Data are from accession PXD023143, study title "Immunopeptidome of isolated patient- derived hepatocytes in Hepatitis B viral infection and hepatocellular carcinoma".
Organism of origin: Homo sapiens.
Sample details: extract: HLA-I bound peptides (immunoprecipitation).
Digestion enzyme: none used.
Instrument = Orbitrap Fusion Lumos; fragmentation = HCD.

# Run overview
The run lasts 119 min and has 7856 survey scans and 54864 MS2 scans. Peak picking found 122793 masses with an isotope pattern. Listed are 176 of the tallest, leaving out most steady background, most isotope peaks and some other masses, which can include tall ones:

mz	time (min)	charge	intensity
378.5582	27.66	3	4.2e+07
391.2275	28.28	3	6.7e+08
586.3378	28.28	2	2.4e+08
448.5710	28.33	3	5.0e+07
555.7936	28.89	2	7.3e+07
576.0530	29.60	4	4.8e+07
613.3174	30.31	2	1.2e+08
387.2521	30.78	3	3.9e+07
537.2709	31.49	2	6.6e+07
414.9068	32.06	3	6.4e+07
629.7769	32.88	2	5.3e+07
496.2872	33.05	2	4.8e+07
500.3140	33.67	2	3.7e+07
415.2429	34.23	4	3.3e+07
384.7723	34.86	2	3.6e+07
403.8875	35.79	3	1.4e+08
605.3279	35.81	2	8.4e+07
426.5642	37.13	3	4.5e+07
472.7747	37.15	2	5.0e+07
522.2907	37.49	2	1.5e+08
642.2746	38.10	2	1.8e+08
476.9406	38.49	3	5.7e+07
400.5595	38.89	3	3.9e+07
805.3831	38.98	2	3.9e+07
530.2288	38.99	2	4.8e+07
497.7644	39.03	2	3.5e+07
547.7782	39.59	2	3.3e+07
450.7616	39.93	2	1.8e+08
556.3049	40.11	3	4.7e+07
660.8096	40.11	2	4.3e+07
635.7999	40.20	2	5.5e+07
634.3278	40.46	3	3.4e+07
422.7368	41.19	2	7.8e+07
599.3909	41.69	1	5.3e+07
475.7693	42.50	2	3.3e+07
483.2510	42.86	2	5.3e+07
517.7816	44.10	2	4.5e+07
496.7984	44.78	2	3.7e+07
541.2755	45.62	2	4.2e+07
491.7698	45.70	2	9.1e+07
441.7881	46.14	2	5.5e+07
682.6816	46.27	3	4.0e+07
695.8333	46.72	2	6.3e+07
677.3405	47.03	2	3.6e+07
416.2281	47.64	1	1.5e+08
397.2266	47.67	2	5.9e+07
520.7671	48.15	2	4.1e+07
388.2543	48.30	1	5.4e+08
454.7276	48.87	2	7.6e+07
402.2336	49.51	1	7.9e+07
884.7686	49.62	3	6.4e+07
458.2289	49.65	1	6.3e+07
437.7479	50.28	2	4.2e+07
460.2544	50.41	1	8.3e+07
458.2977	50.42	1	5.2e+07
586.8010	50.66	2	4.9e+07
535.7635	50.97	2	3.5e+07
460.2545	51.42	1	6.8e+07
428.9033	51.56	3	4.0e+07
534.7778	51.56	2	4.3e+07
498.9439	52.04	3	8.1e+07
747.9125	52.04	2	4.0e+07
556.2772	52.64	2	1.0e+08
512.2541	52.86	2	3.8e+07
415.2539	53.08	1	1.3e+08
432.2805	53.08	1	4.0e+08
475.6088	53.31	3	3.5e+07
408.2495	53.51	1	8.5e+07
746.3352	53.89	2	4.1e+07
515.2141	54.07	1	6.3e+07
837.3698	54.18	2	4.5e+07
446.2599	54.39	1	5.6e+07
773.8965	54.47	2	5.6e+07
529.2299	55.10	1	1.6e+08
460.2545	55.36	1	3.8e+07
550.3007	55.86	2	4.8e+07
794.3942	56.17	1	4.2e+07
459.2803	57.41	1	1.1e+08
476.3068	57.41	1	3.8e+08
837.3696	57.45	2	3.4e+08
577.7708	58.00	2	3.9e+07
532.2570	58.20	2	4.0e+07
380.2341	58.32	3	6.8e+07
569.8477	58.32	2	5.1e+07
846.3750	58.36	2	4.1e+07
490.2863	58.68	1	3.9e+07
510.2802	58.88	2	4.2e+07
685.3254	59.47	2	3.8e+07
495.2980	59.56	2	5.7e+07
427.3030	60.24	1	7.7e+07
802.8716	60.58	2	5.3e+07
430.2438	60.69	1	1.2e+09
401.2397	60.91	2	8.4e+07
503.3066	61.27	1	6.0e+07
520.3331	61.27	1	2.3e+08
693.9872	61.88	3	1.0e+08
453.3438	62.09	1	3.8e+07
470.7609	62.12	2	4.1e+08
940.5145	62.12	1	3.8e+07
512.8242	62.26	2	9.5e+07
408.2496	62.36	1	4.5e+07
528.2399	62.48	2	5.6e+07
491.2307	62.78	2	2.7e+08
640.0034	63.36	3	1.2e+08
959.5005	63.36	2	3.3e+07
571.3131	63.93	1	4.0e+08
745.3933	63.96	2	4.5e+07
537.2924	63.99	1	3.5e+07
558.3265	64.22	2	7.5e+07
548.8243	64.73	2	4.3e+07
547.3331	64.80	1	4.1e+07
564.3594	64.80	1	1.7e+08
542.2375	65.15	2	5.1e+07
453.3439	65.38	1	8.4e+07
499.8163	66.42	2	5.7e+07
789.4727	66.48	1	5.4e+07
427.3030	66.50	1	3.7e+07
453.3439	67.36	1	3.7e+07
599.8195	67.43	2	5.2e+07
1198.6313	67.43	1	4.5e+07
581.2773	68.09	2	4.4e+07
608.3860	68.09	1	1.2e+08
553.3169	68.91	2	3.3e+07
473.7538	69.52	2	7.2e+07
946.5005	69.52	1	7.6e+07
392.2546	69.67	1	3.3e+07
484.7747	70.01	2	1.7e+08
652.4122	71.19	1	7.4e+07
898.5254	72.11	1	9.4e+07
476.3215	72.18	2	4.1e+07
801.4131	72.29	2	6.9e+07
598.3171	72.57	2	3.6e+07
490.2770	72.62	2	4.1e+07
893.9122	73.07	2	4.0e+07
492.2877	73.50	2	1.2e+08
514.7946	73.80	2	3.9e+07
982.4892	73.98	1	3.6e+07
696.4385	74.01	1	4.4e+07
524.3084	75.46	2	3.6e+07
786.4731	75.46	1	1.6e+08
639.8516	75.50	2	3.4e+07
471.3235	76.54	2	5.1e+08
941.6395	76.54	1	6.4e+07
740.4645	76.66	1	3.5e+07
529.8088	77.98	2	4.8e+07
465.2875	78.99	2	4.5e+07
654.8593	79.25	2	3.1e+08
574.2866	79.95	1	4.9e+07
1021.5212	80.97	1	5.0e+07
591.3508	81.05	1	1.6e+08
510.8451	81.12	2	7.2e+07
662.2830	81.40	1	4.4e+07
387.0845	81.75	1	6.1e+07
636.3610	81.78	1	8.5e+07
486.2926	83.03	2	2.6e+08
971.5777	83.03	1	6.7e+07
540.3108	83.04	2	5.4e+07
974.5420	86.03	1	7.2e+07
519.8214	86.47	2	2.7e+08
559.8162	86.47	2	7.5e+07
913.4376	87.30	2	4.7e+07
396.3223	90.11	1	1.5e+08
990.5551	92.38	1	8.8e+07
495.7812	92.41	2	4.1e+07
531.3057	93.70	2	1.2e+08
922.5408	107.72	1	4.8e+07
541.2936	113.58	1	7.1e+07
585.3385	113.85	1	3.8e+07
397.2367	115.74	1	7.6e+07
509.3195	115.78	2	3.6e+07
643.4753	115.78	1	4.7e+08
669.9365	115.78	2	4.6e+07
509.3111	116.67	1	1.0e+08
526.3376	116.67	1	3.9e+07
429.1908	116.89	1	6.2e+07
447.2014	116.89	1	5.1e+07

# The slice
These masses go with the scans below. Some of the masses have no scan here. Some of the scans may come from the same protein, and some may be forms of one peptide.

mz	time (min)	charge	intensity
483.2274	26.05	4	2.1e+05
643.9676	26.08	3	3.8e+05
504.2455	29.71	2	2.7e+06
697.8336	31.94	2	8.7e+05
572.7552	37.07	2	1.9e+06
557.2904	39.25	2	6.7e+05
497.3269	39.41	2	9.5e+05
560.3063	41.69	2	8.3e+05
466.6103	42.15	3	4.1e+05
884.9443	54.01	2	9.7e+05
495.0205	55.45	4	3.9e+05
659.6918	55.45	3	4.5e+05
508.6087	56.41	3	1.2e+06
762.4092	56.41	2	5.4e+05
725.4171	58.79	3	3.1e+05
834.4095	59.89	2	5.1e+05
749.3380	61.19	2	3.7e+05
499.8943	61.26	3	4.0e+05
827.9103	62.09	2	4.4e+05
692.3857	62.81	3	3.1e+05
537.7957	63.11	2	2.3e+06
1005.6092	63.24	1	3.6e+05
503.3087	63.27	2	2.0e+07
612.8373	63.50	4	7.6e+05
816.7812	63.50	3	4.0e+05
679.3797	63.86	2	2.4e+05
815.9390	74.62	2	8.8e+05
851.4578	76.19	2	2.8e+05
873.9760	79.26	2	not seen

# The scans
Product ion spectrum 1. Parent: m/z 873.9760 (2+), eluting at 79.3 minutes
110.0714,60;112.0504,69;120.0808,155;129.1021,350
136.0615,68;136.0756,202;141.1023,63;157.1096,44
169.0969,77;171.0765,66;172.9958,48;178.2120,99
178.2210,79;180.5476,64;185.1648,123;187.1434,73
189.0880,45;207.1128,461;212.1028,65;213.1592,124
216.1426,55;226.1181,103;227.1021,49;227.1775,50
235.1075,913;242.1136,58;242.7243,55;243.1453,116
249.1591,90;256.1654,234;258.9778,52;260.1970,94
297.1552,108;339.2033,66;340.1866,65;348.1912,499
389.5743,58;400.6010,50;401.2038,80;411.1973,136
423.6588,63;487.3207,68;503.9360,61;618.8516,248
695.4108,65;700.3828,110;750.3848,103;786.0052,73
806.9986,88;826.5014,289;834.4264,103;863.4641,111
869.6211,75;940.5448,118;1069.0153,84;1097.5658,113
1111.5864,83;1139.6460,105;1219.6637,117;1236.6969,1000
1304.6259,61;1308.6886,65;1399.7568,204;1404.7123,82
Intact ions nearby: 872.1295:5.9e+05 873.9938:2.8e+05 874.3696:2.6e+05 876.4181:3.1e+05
Peaks accounted for: 260.20 y2 +KL | 487.32 y4 +LN | 826.50 y7 +PEL | 940.54 y8 +N | 1139.65 y10 +AQ | 1236.70 y11 +P | 618.85 y11++ | 1399.76 y12 +Y | 700.38 y12++ | 235.11 b2 +SF | 348.19 b3 +I | 1219.66 y11-NH3 | 207.11 a2 | 141.10 internal PA-CO | 169.10 internal PA | 212.10 internal NP | 227.10 internal PE | 227.18 internal LL | 243.15 internal NK | 297.16 internal PAQ | 340.19 internal PEL | 411.20 internal PAQN | 695.41 internal PELLNK | 120.08 imm F | 136.08 imm Y
Peptide call: SFIYPAQNPELLNKL
Posterior probability: 99%
Could also be: none

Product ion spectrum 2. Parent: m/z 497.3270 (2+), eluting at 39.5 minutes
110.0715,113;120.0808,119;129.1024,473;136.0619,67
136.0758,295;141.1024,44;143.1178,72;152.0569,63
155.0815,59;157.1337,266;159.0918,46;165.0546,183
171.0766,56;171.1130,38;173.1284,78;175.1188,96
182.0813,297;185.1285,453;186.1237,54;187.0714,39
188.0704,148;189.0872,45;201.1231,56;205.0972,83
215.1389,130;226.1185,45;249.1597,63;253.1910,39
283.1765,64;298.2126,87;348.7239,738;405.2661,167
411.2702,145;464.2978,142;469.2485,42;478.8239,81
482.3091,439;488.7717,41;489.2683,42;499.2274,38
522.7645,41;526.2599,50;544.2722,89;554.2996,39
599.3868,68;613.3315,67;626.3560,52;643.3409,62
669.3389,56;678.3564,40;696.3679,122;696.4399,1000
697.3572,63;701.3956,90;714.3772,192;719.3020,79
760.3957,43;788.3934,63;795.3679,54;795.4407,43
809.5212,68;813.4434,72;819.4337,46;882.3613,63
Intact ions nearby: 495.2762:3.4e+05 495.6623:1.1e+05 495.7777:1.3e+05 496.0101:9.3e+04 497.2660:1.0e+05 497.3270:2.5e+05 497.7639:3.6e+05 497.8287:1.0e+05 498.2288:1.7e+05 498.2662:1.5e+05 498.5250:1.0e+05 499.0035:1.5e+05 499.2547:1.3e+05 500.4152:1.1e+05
Peaks accounted for: 215.14 y2 +PV | 599.39 y6 | 696.44 y7 +P | 348.72 y7++ | 809.52 y8 +I | 405.27 y8++ | 185.13 b2 +AL | 298.21 b3 +I | 157.13 a2 | 283.18 internal PGK | 411.27 internal PGKK | 482.31 internal PGKKA
Peptide call: ALIPGKKAPV
Posterior probability: 90%
Could also be: none

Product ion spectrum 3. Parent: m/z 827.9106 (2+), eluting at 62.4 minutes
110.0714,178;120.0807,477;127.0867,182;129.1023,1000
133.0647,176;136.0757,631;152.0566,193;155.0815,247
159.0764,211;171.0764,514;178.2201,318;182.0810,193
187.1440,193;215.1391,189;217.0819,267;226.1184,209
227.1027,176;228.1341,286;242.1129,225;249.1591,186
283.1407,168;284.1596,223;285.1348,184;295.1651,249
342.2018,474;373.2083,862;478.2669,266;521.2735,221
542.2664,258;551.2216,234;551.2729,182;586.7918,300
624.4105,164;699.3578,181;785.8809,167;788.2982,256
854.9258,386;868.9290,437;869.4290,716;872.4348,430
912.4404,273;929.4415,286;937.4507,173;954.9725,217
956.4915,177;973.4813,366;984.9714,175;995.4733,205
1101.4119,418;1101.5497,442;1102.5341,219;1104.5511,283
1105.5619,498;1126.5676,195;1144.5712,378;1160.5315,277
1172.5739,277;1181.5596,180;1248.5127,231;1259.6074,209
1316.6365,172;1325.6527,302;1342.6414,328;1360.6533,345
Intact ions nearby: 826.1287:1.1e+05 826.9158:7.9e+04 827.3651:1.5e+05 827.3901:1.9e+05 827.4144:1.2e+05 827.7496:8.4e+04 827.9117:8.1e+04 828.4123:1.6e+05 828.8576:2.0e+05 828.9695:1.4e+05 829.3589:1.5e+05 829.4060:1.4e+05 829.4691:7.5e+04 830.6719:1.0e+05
Peaks accounted for: 182.08 y1 +Y | 295.17 y2 +L | 1325.65 y12 | 217.08 b2 +TD | 872.43 b8 | 973.48 b9 +T | 551.27 b10++ +Q | 1172.57 b11 +A | 586.79 b11++ | 1259.61 b12 +S | 1360.65 b13 +T | 542.27 b10-H2O++ | 1342.64 b13-H2O | 373.21 internal ASTL | 136.08 imm Y
Peptide call: TDLPSRMATQASTLY
Posterior probability: 99%
Could also be: none

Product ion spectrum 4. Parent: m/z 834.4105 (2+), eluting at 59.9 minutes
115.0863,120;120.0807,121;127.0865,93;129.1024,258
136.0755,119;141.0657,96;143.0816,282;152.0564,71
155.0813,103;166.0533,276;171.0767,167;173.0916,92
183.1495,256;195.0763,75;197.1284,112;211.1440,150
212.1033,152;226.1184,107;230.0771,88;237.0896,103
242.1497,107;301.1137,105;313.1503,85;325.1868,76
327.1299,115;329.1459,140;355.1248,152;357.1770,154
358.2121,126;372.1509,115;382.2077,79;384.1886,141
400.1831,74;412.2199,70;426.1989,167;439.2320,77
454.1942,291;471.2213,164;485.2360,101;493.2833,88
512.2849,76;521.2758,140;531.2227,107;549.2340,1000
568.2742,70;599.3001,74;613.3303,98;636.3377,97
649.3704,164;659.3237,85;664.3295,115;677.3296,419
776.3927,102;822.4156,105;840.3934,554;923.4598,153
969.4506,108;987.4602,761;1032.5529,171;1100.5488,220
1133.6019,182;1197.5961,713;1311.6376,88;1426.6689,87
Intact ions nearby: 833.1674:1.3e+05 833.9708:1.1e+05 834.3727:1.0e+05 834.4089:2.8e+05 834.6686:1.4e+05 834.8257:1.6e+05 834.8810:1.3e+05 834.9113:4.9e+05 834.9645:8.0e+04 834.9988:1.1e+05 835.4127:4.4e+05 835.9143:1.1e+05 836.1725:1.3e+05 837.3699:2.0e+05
Peaks accounted for: 166.05 y1 +M[Oxidation] | 237.09 y2 +A | 549.23 y5 +PNT | 677.33 y6 +K | 840.39 y7 +Y | 987.46 y8 +F | 1100.55 y9 +I | 1197.60 y10 +P | 599.30 y10++ | 1311.64 y11 +N | 1426.67 y12 +D | 143.08 b2 +AA | 242.15 b3 +V | 357.18 b4 +D | 471.22 b5 +N | 568.27 b6 +P | 173.09 y2-CH4SO | 485.24 y5-CH4SO | 531.22 y5-H2O | 613.33 y6-CH4SO | 659.32 y6-H2O | 776.39 y7-CH4SO | 923.46 y8-CH4SO | 969.45 y8-H2O | 1133.60 y10-CH4SO | 454.19 b5-NH3 | 664.33 b7-NH3 | 115.09 a2 | 183.15 internal PI-CO | 211.14 internal PI | 212.10 internal NP | 230.08 internal DN | 313.15 internal PNT | 325.19 internal NPI | 327.13 internal DNP | 329.15 internal VDN | 358.21 internal PIF | 384.19 internal PNTA | 400.18 internal AVDN | 426.20 internal VDNP | 439.23 internal FYK | 521.28 internal PIFY | 649.37 internal PIFYK | 120.08 imm F | 136.08 imm Y
Peptide call: AAVDNPIFYKPNTAM[Oxidation]
Posterior probability: 99%
Could also be: none

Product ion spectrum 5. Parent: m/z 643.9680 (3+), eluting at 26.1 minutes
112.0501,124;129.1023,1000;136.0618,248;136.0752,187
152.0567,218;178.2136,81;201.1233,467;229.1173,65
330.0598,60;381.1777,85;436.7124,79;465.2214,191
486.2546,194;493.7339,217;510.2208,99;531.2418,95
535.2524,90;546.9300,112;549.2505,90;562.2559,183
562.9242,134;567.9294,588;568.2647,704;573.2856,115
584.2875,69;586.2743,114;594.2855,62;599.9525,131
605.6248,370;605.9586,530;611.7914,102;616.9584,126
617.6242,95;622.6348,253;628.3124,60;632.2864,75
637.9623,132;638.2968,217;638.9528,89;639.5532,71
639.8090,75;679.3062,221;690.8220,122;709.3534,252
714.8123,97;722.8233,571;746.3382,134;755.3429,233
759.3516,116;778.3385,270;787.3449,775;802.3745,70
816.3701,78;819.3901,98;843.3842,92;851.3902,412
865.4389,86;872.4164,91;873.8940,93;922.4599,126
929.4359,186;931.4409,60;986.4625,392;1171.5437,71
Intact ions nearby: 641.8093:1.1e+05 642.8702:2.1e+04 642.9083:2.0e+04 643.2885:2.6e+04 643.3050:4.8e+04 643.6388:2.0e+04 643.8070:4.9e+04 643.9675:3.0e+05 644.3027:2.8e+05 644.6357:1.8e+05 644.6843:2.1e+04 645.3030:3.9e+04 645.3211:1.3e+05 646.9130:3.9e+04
Peaks accounted for: 381.18 y3 +M[Oxidation]SK | 510.22 y4 +E | 709.35 y6 +AK | 872.42 y7 +Y | 436.71 y7++ | 929.44 y8 +G | 465.22 y8++ | 986.46 y9 +G | 493.73 y9++ | 1171.54 y11 +GQ | 586.27 y11++ | 679.31 y13++ +GE | 722.82 y14++ +S | 787.34 y15++ +E | 851.39 y16++ +K | 567.93 y16+++ | 605.62 y17+++ +L | 229.12 b2 +DL | 486.25 b4 +KE | 573.29 b5 +S | 759.35 b7 +GE | 816.37 b8 +G | 129.10 y1-H2O | 865.44 y8-CH4SO | 922.46 y9-CH4SO | 549.25 y10-NH3++ | 690.82 y14-CH4SO++ | 755.34 y15-CH4SO++ | 778.34 y15-H2O++ | 819.39 y16-CH4SO++ | 201.12 a2 | 622.63 parent-CH4SO+++ | 637.96 parent-H2O+++ | 638.30 parent-NH3+++ | 136.08 imm Y | 568.26 y16+++ 13C | 605.96 y17+++ 13C
Peptide call: DLKESGEGQGGYAKEM[Oxidation]SK
Posterior probability: 99%
Could also be: none

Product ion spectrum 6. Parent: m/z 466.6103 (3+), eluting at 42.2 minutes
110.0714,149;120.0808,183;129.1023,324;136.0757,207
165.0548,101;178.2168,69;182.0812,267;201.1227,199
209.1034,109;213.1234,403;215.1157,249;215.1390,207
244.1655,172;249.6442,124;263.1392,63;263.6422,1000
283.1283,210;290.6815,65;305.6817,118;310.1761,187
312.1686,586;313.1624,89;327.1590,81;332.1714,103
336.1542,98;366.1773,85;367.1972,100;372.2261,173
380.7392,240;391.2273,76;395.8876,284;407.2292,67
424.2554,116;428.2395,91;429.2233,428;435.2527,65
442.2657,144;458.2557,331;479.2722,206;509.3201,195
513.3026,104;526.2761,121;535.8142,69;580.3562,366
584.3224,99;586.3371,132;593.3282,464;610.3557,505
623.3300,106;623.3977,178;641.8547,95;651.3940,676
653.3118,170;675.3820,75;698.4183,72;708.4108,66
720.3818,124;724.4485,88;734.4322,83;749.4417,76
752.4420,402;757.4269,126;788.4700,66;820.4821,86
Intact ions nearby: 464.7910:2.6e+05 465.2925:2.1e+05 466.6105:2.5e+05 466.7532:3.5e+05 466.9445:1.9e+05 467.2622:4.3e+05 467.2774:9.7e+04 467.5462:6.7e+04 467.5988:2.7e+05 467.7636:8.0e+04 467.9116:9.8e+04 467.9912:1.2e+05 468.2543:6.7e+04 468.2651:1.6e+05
Peaks accounted for: 244.17 y2 +PK | 442.27 y4 +PT | 513.30 y5 +A | 610.36 y6 +P | 305.68 y6++ | 757.43 y7 +F | 788.47 b7 | 129.10 y1-H2O | 424.26 y4-H2O | 213.12 y4-NH3++ | 593.33 y6-NH3 | 367.20 internal PAPT | 120.08 imm F
Peptide call: KDGKVIFPAPTPK
Posterior probability: 90%
Could also be: none

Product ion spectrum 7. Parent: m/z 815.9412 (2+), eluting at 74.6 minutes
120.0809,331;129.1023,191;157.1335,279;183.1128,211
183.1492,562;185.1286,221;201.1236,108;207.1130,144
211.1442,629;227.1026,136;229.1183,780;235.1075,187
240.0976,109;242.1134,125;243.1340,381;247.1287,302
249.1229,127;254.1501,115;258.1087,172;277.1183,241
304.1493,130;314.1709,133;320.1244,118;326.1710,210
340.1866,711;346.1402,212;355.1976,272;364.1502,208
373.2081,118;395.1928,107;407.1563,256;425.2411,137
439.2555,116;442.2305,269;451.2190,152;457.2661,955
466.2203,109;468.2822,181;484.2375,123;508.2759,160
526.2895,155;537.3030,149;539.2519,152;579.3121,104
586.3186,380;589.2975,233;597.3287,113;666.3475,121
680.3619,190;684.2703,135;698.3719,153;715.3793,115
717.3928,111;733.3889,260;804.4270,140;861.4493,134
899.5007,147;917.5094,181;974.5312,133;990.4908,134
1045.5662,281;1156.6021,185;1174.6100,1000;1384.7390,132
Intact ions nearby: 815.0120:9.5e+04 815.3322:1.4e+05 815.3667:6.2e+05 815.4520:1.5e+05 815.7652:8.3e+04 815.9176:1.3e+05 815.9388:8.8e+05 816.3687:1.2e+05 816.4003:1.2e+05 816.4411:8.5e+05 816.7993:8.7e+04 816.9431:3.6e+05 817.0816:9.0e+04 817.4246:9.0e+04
Peaks accounted for: 247.13 y2 +EV | 457.27 y4 +PL | 185.13 b2 +AL | 314.17 b3 +E | 442.23 b4 +Q | 589.30 b5 +F | 717.39 b6 +K | 804.43 b7 +S | 917.51 b8 +L | 974.53 b9 +G | 1045.57 b10 +A | 1174.61 b11 +E | 1384.74 b13 +PL | 229.12 y2-H2O | 439.26 y4-H2O | 899.50 b8-H2O | 1156.60 b11-H2O | 157.13 a2 | 183.11 internal SL-H2O | 183.15 internal PL-CO | 201.12 internal SL | 211.14 internal PL | 227.10 internal EP | 240.10 internal EQ-H2O | 243.13 internal LE | 258.11 internal EQ | 340.19 internal EPL | 120.08 imm F
Peptide call: ALEQFKSLGAEPLEV
Posterior probability: 99%
Could also be: none

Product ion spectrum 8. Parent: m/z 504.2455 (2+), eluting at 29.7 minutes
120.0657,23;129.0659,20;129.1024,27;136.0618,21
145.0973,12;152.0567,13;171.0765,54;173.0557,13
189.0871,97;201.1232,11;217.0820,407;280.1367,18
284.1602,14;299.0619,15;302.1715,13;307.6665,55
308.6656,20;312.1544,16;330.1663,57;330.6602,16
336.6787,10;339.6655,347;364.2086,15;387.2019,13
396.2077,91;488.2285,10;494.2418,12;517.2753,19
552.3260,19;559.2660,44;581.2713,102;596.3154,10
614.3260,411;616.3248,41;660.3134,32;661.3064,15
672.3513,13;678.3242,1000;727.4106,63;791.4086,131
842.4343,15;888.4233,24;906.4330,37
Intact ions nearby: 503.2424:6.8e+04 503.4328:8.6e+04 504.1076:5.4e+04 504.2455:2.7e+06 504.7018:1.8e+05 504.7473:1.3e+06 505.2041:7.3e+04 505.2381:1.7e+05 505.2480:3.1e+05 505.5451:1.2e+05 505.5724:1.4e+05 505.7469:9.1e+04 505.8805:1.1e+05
Peaks accounted for: 120.07 y1 +T | 494.24 y4 +RM[Oxidation]A | 581.27 y5 +S | 678.32 y6 +P | 339.67 y6++ | 791.41 y7 +L | 396.21 y7++ | 906.43 y8 +D | 217.08 b2 +TD | 330.17 b3 +L | 888.42 b8 | 517.28 y5-CH4SO | 614.33 y6-CH4SO | 660.31 y6-H2O | 307.67 y6-CH4SO++ | 330.66 y6-H2O++ | 727.41 y7-CH4SO | 364.21 y7-CH4SO++ | 387.20 y7-H2O++ | 842.43 y8-CH4SO | 312.15 b3-H2O | 189.09 a2 | 302.17 a3 | 488.23 internal PSRM[Oxidation] | 559.27 internal PSRM[Oxidation]A
Peptide call: TDLPSRM[Oxidation]AT
Posterior probability: 99%
Could also be: none

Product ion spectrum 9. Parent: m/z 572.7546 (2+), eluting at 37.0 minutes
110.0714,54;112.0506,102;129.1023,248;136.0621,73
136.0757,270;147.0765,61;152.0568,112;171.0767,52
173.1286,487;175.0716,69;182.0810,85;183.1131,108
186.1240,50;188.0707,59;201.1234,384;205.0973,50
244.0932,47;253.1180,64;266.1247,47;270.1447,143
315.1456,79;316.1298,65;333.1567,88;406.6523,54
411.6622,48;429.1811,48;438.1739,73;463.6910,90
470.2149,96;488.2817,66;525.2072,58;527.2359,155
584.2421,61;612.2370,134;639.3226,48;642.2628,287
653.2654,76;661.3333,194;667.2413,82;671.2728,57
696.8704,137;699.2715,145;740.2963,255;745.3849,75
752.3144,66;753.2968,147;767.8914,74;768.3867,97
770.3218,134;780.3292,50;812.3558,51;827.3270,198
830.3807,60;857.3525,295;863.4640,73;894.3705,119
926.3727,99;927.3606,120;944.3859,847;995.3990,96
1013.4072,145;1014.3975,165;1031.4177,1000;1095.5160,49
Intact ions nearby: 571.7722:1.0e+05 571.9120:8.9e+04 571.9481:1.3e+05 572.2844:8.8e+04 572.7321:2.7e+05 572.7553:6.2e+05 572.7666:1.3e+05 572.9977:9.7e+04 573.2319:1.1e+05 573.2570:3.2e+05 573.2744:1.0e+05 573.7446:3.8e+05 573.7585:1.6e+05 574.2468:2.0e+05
Peaks accounted for: 205.10 y1 +W | 333.16 y2 +Q | 470.21 y3 +H | 527.24 y4 +G | 642.26 y5 +D | 770.32 y6 +Q | 857.35 y7 +S | 429.18 y7++ | 944.39 y8 +S | 1031.42 y9 +S | 201.12 b2 +IS | 812.36 b8 | 315.15 y2-H2O | 316.13 y2-NH3 | 752.31 y6-H2O | 753.30 y6-NH3 | 926.37 y8-H2O | 927.36 y8-NH3 | 463.69 y8-H2O++ | 1013.41 y9-H2O | 1014.40 y9-NH3 | 183.11 b2-H2O | 270.14 b3-H2O | 173.13 a2 | 147.08 internal SS-CO | 175.07 internal SS | 244.09 internal QD | 266.12 internal HQ | 438.17 internal QDGH | 110.07 imm H
Peptide call: ISSSQDGHQW
Posterior probability: 99%
Could also be: none

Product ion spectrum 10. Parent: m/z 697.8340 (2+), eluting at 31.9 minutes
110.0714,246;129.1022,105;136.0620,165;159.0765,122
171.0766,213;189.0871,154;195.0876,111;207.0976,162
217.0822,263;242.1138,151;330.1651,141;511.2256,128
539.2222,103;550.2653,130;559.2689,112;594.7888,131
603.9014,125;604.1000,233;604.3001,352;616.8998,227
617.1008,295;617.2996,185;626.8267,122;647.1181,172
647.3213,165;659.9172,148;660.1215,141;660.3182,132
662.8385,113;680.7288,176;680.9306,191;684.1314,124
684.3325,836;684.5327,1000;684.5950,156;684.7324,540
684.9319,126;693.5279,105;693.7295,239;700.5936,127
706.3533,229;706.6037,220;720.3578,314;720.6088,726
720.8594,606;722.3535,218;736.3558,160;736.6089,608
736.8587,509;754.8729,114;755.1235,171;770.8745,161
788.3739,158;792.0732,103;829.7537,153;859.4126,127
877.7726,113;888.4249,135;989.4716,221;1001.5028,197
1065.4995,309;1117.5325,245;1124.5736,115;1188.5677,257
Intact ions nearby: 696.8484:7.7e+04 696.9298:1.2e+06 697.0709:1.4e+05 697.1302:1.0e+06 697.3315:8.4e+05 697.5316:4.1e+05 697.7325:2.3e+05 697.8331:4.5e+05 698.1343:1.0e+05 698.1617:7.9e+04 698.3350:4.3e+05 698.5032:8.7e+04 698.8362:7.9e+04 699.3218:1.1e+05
Relative to scan 8, the neutral mass is about 387.18 Da heavier. The peaks in common include scan 8's b2, b3 and b8. Shifted by that mass: scan 8's y6 to 1065.50 (y10 here).
Peaks accounted for: 207.10 y2 +ST | 1065.50 y10 | 217.08 b2 +TD | 330.17 b3 +L | 888.42 b8 | 989.47 b9 +T | 1117.53 b10 +Q | 559.27 b10++ | 1188.57 b11 +A | 594.79 b11++ | 1001.50 y10-CH4SO | 550.27 b10-H2O++ | 1124.57 b11-CH4SO | 189.09 a2
Peptide call: TDLPSRM[Oxidation]ATQAST
Posterior probability: 99%
Could also be: none

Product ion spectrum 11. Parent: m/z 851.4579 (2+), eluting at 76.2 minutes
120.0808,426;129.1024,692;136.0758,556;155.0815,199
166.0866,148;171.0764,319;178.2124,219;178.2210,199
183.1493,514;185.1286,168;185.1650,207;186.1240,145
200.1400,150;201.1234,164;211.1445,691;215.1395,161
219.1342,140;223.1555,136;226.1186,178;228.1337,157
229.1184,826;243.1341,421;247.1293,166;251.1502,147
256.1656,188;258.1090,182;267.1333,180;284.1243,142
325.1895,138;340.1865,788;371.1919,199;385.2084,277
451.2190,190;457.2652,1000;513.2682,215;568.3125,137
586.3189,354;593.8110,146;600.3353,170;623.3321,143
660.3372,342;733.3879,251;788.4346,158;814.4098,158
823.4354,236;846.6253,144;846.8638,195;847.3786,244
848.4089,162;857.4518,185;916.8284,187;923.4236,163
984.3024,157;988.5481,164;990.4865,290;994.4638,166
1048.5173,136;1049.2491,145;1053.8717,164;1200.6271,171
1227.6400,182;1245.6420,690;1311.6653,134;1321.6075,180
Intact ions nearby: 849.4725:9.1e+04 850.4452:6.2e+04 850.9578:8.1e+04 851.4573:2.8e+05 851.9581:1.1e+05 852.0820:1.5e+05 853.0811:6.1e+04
Against scan 7, this peptide measures about 71.03 Da heavier. Shared peaks include scan 7's y2 and y4. Moved by the same mass: scan 7's b2 to 256.17 (b3 here), b3 to 385.21 (b4 here), b4 to 513.27 (b5 here), b5 to 660.34 (b6 here), b6 to 788.43 (b7 here).
Peaks accounted for: 247.13 y2 +EV | 457.27 y4 +PL | 256.17 b3 +AAL | 385.21 b4 +E | 513.27 b5 +Q | 660.34 b6 +F | 788.43 b7 +K | 988.55 b9 +SL | 1245.64 b12 +GAE | 623.33 b12++ | 229.12 y2-H2O | 857.45 b8-H2O | 1227.64 b12-H2O | 258.11 internal GAE | 340.19 internal EPL | 371.19 internal LEQ | 120.08 imm F
Peptide call: AALEQFKSLGAEPLEV
Posterior probability: 99%
Could also be: none

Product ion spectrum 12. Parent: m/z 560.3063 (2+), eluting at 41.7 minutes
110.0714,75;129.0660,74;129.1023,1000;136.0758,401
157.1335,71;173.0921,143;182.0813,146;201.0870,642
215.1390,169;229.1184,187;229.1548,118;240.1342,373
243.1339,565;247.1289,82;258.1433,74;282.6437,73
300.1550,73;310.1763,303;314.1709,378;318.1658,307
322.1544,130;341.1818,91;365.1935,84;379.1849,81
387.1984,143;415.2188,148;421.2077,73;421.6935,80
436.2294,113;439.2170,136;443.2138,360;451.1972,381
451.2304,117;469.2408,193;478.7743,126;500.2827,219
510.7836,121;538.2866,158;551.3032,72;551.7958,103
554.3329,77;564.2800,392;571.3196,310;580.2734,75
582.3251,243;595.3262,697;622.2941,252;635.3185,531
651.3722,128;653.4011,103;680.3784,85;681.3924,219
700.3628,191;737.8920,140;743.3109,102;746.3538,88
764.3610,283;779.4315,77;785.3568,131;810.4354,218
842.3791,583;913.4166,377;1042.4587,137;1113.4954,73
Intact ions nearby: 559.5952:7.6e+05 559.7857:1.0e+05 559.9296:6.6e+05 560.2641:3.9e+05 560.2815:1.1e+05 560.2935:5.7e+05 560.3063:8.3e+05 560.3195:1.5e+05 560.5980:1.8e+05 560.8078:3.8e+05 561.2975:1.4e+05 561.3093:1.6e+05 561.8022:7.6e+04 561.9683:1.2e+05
Peaks accounted for: 182.08 y1 +Y | 310.18 y2 +K | 439.22 y3 +E | 538.29 y4 +V | 651.37 y5 +I | 779.43 y6 +Q | 341.18 b3 +[Gln->pyro-Glu]-QTK | 469.24 b4 +Q | 582.33 b5 +I | 681.39 b6 +V | 810.44 b7 +E | 421.21 y3-H2O | 451.23 b4-H2O | 554.33 a5 | 653.40 a6 | 551.30 parent-H2O++ | 551.80 parent-NH3++ | 136.08 imm Y
Peptide call: [Gln->pyro-Glu]-QTKQIVEKY
Posterior probability: 99%
Could also be: none

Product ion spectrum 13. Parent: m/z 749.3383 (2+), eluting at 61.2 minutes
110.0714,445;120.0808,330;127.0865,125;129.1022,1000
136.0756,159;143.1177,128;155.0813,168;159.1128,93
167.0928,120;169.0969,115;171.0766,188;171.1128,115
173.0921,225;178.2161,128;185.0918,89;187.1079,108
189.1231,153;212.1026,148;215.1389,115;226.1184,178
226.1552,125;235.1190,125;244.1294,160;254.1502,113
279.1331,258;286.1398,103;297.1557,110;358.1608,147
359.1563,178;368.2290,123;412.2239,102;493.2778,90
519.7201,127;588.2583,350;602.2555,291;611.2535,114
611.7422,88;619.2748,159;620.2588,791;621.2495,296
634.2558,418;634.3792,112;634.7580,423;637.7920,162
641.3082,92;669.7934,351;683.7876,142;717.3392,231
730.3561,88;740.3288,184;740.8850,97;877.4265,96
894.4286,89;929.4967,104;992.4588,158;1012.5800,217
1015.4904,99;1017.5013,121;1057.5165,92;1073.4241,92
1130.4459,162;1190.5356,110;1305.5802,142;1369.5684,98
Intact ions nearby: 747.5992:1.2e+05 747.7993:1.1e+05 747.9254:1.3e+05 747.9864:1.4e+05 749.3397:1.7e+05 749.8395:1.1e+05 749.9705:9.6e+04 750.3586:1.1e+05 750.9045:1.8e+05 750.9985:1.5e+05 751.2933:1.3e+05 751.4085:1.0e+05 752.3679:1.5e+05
Peaks accounted for: 368.23 y3 +HVI | 730.36 y7 | 877.43 y8 +F | 992.46 y9 +D | 1369.57 y12 +DDF | 244.13 b2 +KD | 359.16 b3 +D | 621.25 b5 +FD | 1073.42 b9 | 1130.45 b10 +G | 634.26 b11++ +H | 683.79 b12++ +V | 1305.58 y12-CH4SO | 226.12 b2-H2O | 717.34 parent-CH4SO++ | 740.33 parent-H2O++ | 110.07 imm H | 120.08 imm F | 634.76 b11++ 13C
Peptide call: KDDFDFGTM[Oxidation]GHVI
Posterior probability: 99%
Could also be: none

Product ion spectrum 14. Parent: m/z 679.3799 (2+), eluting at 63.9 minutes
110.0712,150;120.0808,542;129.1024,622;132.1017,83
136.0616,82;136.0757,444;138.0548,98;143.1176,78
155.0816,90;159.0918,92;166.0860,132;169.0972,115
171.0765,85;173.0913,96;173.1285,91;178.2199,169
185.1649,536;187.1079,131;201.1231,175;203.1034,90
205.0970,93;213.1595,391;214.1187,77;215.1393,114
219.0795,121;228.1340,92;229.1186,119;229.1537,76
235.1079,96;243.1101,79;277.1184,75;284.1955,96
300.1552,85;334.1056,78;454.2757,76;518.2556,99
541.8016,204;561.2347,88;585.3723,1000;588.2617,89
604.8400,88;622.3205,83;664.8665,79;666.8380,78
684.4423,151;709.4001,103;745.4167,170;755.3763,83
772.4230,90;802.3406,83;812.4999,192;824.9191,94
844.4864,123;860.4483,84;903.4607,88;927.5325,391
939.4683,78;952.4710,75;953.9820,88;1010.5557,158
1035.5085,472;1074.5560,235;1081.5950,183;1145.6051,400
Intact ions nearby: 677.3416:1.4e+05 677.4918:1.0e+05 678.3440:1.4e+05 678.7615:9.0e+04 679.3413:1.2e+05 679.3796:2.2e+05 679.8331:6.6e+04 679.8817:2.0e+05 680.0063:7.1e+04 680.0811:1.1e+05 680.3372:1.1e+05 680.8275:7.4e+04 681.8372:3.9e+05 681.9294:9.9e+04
Peaks accounted for: 132.10 y1 +I | 585.37 y5 | 684.44 y6 +V | 812.50 y7 +Q | 927.53 y8 +D | 1074.56 y9 +M[Oxidation] | 1145.61 y10 +A | 213.16 b2 +VL | 284.20 b3 +A | 215.14 y2-H2O | 1081.60 y10-CH4SO | 755.38 b7-H2O | 185.16 a2 | 334.11 internal AM[Oxidation]D | 454.28 internal PRVT
Peptide call: VLAM[Oxidation]DQVPRVTI
Posterior probability: 99%
Could also be: none

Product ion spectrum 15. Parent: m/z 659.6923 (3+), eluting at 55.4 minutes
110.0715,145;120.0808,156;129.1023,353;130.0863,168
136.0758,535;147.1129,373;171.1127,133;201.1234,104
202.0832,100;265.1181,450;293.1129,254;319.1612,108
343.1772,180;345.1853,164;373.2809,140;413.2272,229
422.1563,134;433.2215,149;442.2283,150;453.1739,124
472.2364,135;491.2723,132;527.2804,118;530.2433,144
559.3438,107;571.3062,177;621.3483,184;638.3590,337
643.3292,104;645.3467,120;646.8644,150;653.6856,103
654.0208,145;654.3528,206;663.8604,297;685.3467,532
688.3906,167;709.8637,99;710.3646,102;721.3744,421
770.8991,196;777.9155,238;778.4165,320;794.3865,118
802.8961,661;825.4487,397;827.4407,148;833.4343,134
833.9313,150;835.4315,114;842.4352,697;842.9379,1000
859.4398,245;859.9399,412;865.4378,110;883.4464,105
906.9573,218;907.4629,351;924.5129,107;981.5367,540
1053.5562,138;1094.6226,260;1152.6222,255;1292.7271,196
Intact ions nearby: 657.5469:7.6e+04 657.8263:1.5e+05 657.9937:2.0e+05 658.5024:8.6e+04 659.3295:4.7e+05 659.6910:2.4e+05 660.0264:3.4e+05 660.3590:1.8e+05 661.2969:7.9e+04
Peaks accounted for: 147.11 y1 +K | 373.28 y3 +LL | 559.34 y5 +AD | 688.39 y6 +E | 825.45 y7 +H | 413.23 y7++ | 924.51 y8 +V | 981.54 y9 +G | 491.27 y9++ | 1094.62 y10 +L | 1292.73 y12 +PT | 646.86 y12++ | 472.24 b4 | 571.31 b5 +V | 685.35 b6 +N | 343.18 b6++ | 883.45 b8 +PT | 442.23 b8++ | 1053.56 b10 +LG | 527.28 b10++ | 1152.62 b11 +V | 645.35 b12++ +H | 709.86 b13++ +E | 802.90 b15++ +AD | 859.44 b16++ +L | 129.10 y1-H2O | 130.09 y1-NH3 | 638.36 y12-NH3++ | 621.35 b6-CH4SO | 865.44 b8-H2O | 433.22 b8-H2O++ | 794.39 b15-NH3++ | 907.46 b17-NH3++ | 653.69 parent-H2O+++ | 654.02 parent-NH3+++ | 171.11 internal LG | 453.17 internal HEAD | 110.07 imm H | 654.35 parent-NH3+++ 13C | 710.36 b13++ 13C | 859.94 b16++ 13C
Peptide call: RAPM[Oxidation]VNPTLGVHEADLLK
Posterior probability: 99%
Could also be: none

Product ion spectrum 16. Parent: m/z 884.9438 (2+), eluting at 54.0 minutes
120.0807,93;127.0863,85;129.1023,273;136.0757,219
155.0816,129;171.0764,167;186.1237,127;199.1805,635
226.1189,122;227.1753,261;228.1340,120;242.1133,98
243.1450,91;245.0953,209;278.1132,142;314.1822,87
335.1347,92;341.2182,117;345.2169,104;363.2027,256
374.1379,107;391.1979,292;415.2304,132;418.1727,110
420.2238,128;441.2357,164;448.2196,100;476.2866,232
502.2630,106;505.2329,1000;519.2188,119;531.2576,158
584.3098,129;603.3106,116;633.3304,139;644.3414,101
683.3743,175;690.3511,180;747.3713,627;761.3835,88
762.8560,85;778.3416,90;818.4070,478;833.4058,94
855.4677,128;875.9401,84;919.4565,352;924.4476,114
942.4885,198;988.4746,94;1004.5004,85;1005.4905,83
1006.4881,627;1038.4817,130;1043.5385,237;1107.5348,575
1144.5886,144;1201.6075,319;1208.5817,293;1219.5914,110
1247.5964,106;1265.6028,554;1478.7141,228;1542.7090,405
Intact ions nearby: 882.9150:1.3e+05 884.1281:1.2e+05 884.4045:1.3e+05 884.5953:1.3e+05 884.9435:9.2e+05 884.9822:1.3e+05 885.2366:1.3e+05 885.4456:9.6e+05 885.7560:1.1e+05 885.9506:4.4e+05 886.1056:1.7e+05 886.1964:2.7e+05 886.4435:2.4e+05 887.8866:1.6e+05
Peaks accounted for: 505.23 y4 | 633.33 y5 +K | 690.35 y6 +G | 747.37 y7 +G | 818.41 y8 +A | 919.46 y9 +T | 1006.49 y10 +S | 1107.53 y11 +T | 1208.58 y12 +T | 1265.60 y13 +G | 1542.71 y16 +GGY | 227.18 b2 +IL | 341.22 b4 +GG | 441.24 y4-CH4SO | 683.37 y7-CH4SO | 942.49 y10-CH4SO | 988.47 y10-H2O | 1043.54 y11-CH4SO | 1144.59 y12-CH4SO | 1201.61 y13-CH4SO | 1247.60 y13-H2O | 1478.71 y16-CH4SO | 762.86 y16-H2O++ | 644.34 b7-H2O | 1004.50 b11-H2O | 199.18 a2 | 875.94 parent-H2O++ | 186.12 internal GK | 228.13 internal LGG | 243.15 internal GGK | 245.10 internal PM[Oxidation] | 278.11 internal GGY | 314.18 internal AGGK | 335.13 internal GGYG | 374.14 internal PM[Oxidation]E | 391.20 internal LGGY | 136.08 imm Y
Peptide call: ILGGYGTTSTAGGKPM[Oxidation]EI
Posterior probability: 99%
Could also be: none

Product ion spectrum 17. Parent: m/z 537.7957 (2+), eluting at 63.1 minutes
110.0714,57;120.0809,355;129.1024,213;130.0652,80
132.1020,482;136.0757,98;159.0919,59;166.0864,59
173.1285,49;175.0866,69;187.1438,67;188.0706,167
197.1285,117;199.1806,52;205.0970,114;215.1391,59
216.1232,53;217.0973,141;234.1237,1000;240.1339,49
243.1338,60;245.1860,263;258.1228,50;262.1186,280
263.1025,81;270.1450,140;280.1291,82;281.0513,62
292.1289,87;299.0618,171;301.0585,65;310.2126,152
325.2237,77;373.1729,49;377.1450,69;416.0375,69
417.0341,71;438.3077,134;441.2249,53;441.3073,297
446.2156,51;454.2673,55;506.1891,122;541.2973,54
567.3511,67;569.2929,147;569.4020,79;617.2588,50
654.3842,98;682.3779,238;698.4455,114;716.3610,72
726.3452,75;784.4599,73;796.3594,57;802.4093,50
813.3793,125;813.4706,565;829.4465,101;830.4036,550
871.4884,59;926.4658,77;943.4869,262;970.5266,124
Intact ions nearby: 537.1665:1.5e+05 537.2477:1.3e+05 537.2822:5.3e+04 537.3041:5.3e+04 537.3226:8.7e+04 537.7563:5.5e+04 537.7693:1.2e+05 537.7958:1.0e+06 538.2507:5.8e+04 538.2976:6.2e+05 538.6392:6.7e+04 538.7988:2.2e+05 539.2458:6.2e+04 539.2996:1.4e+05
Peaks accounted for: 132.10 y1 +I | 245.19 y2 +I | 441.31 y4 +PV | 569.40 y5 +K | 698.45 y6 +E | 813.47 y7 +D | 262.12 b2 +NF | 377.15 b3 +D | 506.19 b4 +E | 830.40 b7 +KPV | 943.49 b8 +I | 617.26 b5-NH3 | 813.38 b7-NH3 | 926.47 b8-NH3 | 234.12 a2 | 802.41 a7 | 197.13 internal PV | 263.10 internal FD | 310.21 internal PVI | 325.22 internal KPV | 373.17 internal DEK | 438.31 internal KPVI | 454.27 internal EKPV | 120.08 imm F
Peptide call: NFDEKPVII
Posterior probability: 99%
Could also be: none

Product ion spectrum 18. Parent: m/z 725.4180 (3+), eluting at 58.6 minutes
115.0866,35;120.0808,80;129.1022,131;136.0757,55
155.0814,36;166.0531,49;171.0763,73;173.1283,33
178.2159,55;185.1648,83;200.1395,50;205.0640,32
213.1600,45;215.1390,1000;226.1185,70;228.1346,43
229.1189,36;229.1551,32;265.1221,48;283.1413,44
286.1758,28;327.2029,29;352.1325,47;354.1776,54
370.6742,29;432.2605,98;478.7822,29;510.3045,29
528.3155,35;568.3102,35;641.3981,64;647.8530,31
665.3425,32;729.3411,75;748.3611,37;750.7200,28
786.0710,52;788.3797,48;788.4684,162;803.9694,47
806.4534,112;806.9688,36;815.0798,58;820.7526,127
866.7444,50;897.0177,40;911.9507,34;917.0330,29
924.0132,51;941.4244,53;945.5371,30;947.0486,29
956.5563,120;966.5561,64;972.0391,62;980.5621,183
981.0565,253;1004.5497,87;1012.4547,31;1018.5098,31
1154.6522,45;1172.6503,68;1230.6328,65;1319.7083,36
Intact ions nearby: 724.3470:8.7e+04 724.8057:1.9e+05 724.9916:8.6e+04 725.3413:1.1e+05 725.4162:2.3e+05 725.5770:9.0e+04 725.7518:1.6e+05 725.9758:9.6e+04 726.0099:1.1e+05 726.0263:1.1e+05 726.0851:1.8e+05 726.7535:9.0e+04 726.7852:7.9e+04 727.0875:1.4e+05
Peaks accounted for: 215.14 y2 +PV | 286.18 y3 +A | 568.31 y6 +PQG | 528.32 b5 | 641.40 b6 +I | 788.47 b7 +F | 956.56 b9 +PA | 478.78 b9++ | 1154.65 b11 +PT | 803.97 b15++ | 980.56 b19++ | 226.12 b2-H2O | 283.14 b3-H2O | 510.30 b5-H2O | 972.04 b19-NH3++ | 185.16 internal VI-CO | 200.14 internal NI-CO | 213.16 internal VI | 228.13 internal NI | 327.20 internal TPK | 354.18 internal PQGA | 120.08 imm F | 981.06 b19++ 13C
Peptide call: KDGKVIFPAPTPKNIPQGAPV
Posterior probability: 90%
Could also be: none

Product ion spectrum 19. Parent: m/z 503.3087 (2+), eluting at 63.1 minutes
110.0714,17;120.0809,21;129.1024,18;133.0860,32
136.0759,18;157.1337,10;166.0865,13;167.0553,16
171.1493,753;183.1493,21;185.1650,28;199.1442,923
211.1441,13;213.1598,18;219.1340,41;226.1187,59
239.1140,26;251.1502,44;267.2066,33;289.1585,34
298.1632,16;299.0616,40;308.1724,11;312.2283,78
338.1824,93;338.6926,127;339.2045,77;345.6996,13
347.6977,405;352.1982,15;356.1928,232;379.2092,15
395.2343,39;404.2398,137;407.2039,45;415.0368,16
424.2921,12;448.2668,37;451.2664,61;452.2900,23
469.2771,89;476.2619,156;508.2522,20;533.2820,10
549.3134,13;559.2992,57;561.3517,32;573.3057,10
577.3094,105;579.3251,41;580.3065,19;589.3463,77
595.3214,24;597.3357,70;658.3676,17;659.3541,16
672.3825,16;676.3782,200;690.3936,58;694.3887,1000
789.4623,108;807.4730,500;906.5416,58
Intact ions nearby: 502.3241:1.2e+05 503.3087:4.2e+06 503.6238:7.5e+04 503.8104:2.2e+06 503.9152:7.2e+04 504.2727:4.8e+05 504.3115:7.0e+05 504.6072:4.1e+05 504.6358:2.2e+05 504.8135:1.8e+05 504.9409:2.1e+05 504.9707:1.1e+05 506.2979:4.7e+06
Peaks accounted for: 219.13 y2 +TV | 356.19 y3 +H | 469.28 y4 +I | 597.34 y5 +Q | 694.39 y6 +P | 347.70 y6++ | 807.47 y7 +L | 404.24 y7++ | 906.54 y8 +V | 199.14 b2 +VV | 312.23 b3 +L | 338.18 y3-H2O | 451.27 y4-H2O | 579.33 y5-H2O | 580.31 y5-NH3 | 676.38 y6-H2O | 338.69 y6-H2O++ | 789.46 y7-H2O | 395.23 y7-H2O++ | 171.15 a2 | 183.15 internal LP-CO | 185.17 internal VL-CO | 211.14 internal LP | 213.16 internal VL | 226.12 internal PQ | 239.11 internal HT | 251.15 internal IH | 339.20 internal LPQ | 352.20 internal IHT | 379.21 internal QIH | 452.29 internal LPQI | 476.26 internal PQIH | 577.31 internal PQIHT | 110.07 imm H
Peptide call: VVLPQIHTV
Posterior probability: 99%
Could also be: none

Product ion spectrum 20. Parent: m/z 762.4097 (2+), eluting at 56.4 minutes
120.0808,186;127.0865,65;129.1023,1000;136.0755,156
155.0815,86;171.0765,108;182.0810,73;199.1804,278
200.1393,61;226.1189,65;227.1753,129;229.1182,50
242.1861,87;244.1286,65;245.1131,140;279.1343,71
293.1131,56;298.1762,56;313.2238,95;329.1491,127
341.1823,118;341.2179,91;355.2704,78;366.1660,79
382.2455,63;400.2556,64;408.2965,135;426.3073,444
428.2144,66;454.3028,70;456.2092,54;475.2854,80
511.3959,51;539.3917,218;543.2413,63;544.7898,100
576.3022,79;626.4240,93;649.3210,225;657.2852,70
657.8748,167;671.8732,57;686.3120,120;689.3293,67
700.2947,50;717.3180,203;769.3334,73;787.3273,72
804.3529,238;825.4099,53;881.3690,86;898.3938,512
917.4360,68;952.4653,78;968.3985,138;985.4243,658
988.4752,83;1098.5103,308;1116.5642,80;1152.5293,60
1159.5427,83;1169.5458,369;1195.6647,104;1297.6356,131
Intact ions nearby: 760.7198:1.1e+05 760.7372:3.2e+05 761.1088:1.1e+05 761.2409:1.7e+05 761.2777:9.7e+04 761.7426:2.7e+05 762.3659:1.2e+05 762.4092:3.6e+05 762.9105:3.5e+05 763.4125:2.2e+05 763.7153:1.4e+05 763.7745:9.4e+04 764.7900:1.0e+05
Peaks accounted for: 182.08 y1 +Y | 329.15 y2 +F | 686.31 y5 +KDN | 898.39 y7 +PD | 985.42 y8 +S | 1098.51 y9 +I | 1169.55 y10 +A | 1297.64 y11 +K | 649.32 y11++ | 227.18 b2 +LL | 355.27 b3 +K | 426.31 b4 +A | 539.39 b5 +I | 626.42 b6 +S | 1195.66 b11 | 671.87 b12++ +F | 881.37 y7-NH3 | 968.40 y8-NH3 | 1152.53 y10-NH3 | 408.30 b4-H2O | 475.29 b9-NH3++ | 199.18 a2 | 511.40 a5 | 200.14 internal KA | 242.19 internal LK | 244.13 internal DK | 298.18 internal ISP | 313.22 internal LKA | 341.18 internal PDK | 400.26 internal KAIS | 428.21 internal SPDK | 456.21 internal PDKD | 717.32 internal PDKDNF | 120.08 imm F | 136.08 imm Y
Peptide call: LLKAISPDKDNFY
Posterior probability: 99%
Could also be: none

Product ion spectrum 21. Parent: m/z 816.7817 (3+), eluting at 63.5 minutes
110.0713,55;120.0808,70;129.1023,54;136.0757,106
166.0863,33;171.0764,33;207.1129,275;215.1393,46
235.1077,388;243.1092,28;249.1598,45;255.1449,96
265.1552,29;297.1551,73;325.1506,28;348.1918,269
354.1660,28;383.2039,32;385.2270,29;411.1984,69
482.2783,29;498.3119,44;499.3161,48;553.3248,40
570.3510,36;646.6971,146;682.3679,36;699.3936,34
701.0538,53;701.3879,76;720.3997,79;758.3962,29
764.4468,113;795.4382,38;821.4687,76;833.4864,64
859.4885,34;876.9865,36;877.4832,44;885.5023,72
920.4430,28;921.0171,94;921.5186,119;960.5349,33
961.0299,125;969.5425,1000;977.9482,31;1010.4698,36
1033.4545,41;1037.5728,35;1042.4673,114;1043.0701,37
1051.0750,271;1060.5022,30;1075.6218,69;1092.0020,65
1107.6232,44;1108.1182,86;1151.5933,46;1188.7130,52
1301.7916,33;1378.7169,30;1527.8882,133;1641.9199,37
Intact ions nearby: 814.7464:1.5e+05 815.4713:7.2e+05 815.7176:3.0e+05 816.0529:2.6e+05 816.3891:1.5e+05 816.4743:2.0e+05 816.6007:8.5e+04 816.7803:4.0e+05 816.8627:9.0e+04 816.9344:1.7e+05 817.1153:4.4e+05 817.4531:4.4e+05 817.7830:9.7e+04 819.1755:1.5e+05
Relative to scan 1, this peptide measures about 701.39 Da heavier. The peaks in common include scan 1's b2 and b3. Shifted by that mass, divided by the ion's charge: scan 1's y4 to 1188.71 (y10 here), y7 to 1527.89 (y13 here), y8 to 1641.92 (y14 here), y11++ to 969.54 (y17++ here), y12++ to 1051.08 (y18++ here).
Peaks accounted for: 720.40 y6 | 833.49 y7 +L | 1075.62 y9 +NK | 1188.71 y10 +L | 1301.79 y11 +L | 1527.89 y13 +PE | 764.45 y13++ | 1641.92 y14 +N | 821.47 y14++ | 885.50 y15++ +Q | 921.02 y16++ +A | 969.54 y17++ +P | 1051.08 y18++ +Y | 701.05 y18+++ | 1107.62 y19++ +I | 235.11 b2 +SF | 348.19 b3 +I | 876.99 y15-NH3++ | 960.53 y17-H2O++ | 961.03 y17-NH3++ | 207.11 a2 | 243.11 internal QN | 297.16 internal PAQ | 411.20 internal PAQN | 120.08 imm F | 136.08 imm Y | 701.39 y18+++ 13C | 877.48 y15-NH3++ 13C | 921.52 y16++ 13C | 1108.12 y19++ 13C
Peptide call: SFIYPAQNPELLNKLSQRKTT
Posterior probability: 99%
Could also be: none

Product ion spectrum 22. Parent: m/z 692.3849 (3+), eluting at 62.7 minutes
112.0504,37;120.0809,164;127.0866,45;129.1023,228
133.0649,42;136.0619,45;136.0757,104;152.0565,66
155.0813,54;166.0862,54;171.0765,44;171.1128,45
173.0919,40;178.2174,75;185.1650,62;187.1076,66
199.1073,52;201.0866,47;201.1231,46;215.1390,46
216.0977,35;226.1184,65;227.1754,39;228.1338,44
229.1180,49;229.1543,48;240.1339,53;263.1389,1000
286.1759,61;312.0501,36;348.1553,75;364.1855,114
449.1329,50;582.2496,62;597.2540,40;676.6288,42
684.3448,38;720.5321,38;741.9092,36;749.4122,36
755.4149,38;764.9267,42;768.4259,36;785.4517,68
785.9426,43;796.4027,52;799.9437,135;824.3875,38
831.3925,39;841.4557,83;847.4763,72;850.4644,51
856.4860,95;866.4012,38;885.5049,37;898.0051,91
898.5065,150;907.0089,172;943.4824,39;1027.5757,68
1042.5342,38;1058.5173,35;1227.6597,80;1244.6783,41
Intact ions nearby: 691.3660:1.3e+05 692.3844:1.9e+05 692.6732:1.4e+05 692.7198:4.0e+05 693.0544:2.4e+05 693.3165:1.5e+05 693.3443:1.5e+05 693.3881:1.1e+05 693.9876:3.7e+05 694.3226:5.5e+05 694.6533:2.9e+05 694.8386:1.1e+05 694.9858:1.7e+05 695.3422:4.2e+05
Peaks accounted for: 166.09 y1 +F | 263.14 y2 +P | 364.19 y3 +T | 785.45 b7 | 1027.58 b9 +LE | 1227.66 b11 +AE | 749.41 b14++ +KAA | 799.94 b15++ +T | 856.49 b16++ +I | 907.01 b17++ +T | 240.13 b2-NH3 | 120.08 b2-H2O++ | 768.43 b7-NH3 | 847.48 b16-H2O++ | 898.01 b17-H2O++ | 898.51 b17-NH3++ | 155.08 internal AT-H2O | 171.11 internal VA | 173.09 internal AT | 199.11 internal TP | 201.09 internal AE | 201.12 internal TV | 215.14 internal TI | 286.18 internal ATI
Peptide call: KQKTVAELEAEKAATITPF
Posterior probability: 90%
Could also be: none

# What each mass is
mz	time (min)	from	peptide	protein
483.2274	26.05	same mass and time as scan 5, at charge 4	DLKESGEGQGGYAKEM[Oxidation]SK	NNT
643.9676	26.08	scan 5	DLKESGEGQGGYAKEM[Oxidation]SK	NNT
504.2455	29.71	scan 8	TDLPSRM[Oxidation]AT	NNT
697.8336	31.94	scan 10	TDLPSRM[Oxidation]ATQAST	NNT
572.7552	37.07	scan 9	ISSSQDGHQW	F8
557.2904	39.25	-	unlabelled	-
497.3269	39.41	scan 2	ALIPGKKAPV	NNT
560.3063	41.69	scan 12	[Gln->pyro-Glu]-QTKQIVEKY	F8
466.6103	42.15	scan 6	KDGKVIFPAPTPK	NNT
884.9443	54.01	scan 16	ILGGYGTTSTAGGKPM[Oxidation]EI	NNT
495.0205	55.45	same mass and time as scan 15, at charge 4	RAPM[Oxidation]VNPTLGVHEADLLK	NNT
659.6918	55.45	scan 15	RAPM[Oxidation]VNPTLGVHEADLLK	NNT
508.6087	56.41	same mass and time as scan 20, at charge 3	LLKAISPDKDNFY	NNT
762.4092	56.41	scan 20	LLKAISPDKDNFY	NNT
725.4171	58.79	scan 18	KDGKVIFPAPTPKNIPQGAPV	NNT
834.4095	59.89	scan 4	AAVDNPIFYKPNTAM[Oxidation]	NNT
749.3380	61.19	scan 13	KDDFDFGTM[Oxidation]GHVI	NNT
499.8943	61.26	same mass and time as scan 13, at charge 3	KDDFDFGTM[Oxidation]GHVI	NNT
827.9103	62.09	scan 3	TDLPSRMATQASTLY	NNT
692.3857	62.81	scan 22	KQKTVAELEAEKAATITPF	NNT
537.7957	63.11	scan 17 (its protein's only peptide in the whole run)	NFDEKPVII	ABCA8 (rests on one peptide)
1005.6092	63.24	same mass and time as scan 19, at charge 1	VVLPQIHTV	F8
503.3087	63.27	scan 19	VVLPQIHTV	F8
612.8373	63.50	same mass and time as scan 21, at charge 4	SFIYPAQNPELLNKLSQRKTT	NNT
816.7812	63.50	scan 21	SFIYPAQNPELLNKLSQRKTT	NNT
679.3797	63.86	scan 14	VLAM[Oxidation]DQVPRVTI	NNT
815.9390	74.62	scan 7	ALEQFKSLGAEPLEV	NNT
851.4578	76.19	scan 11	AALEQFKSLGAEPLEV	NNT
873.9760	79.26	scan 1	SFIYPAQNPELLNKL	NNT

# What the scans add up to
- Scans 1, 2, 3, 4, 5, 6, 7, 8, 10, 11, 13, 14, 15, 16, 18, 20, 21 and 22: 18 peptides of NAD(P) transhydrogenase, mitochondrial (NNT, Q13423). These scans cover residues 129-146, 153-185, 261-294, 318-327, 374-388, 395-407, 411-423, 430-469, 888-905 and 1050-1064 of its 1086 residues.
- Scans 9, 12 and 19: 3 peptides of Coagulation factor VIII (F8, P00451). These scans cover residues 1228-1236, 1302-1310 and 2281-2290 of its 2351 residues.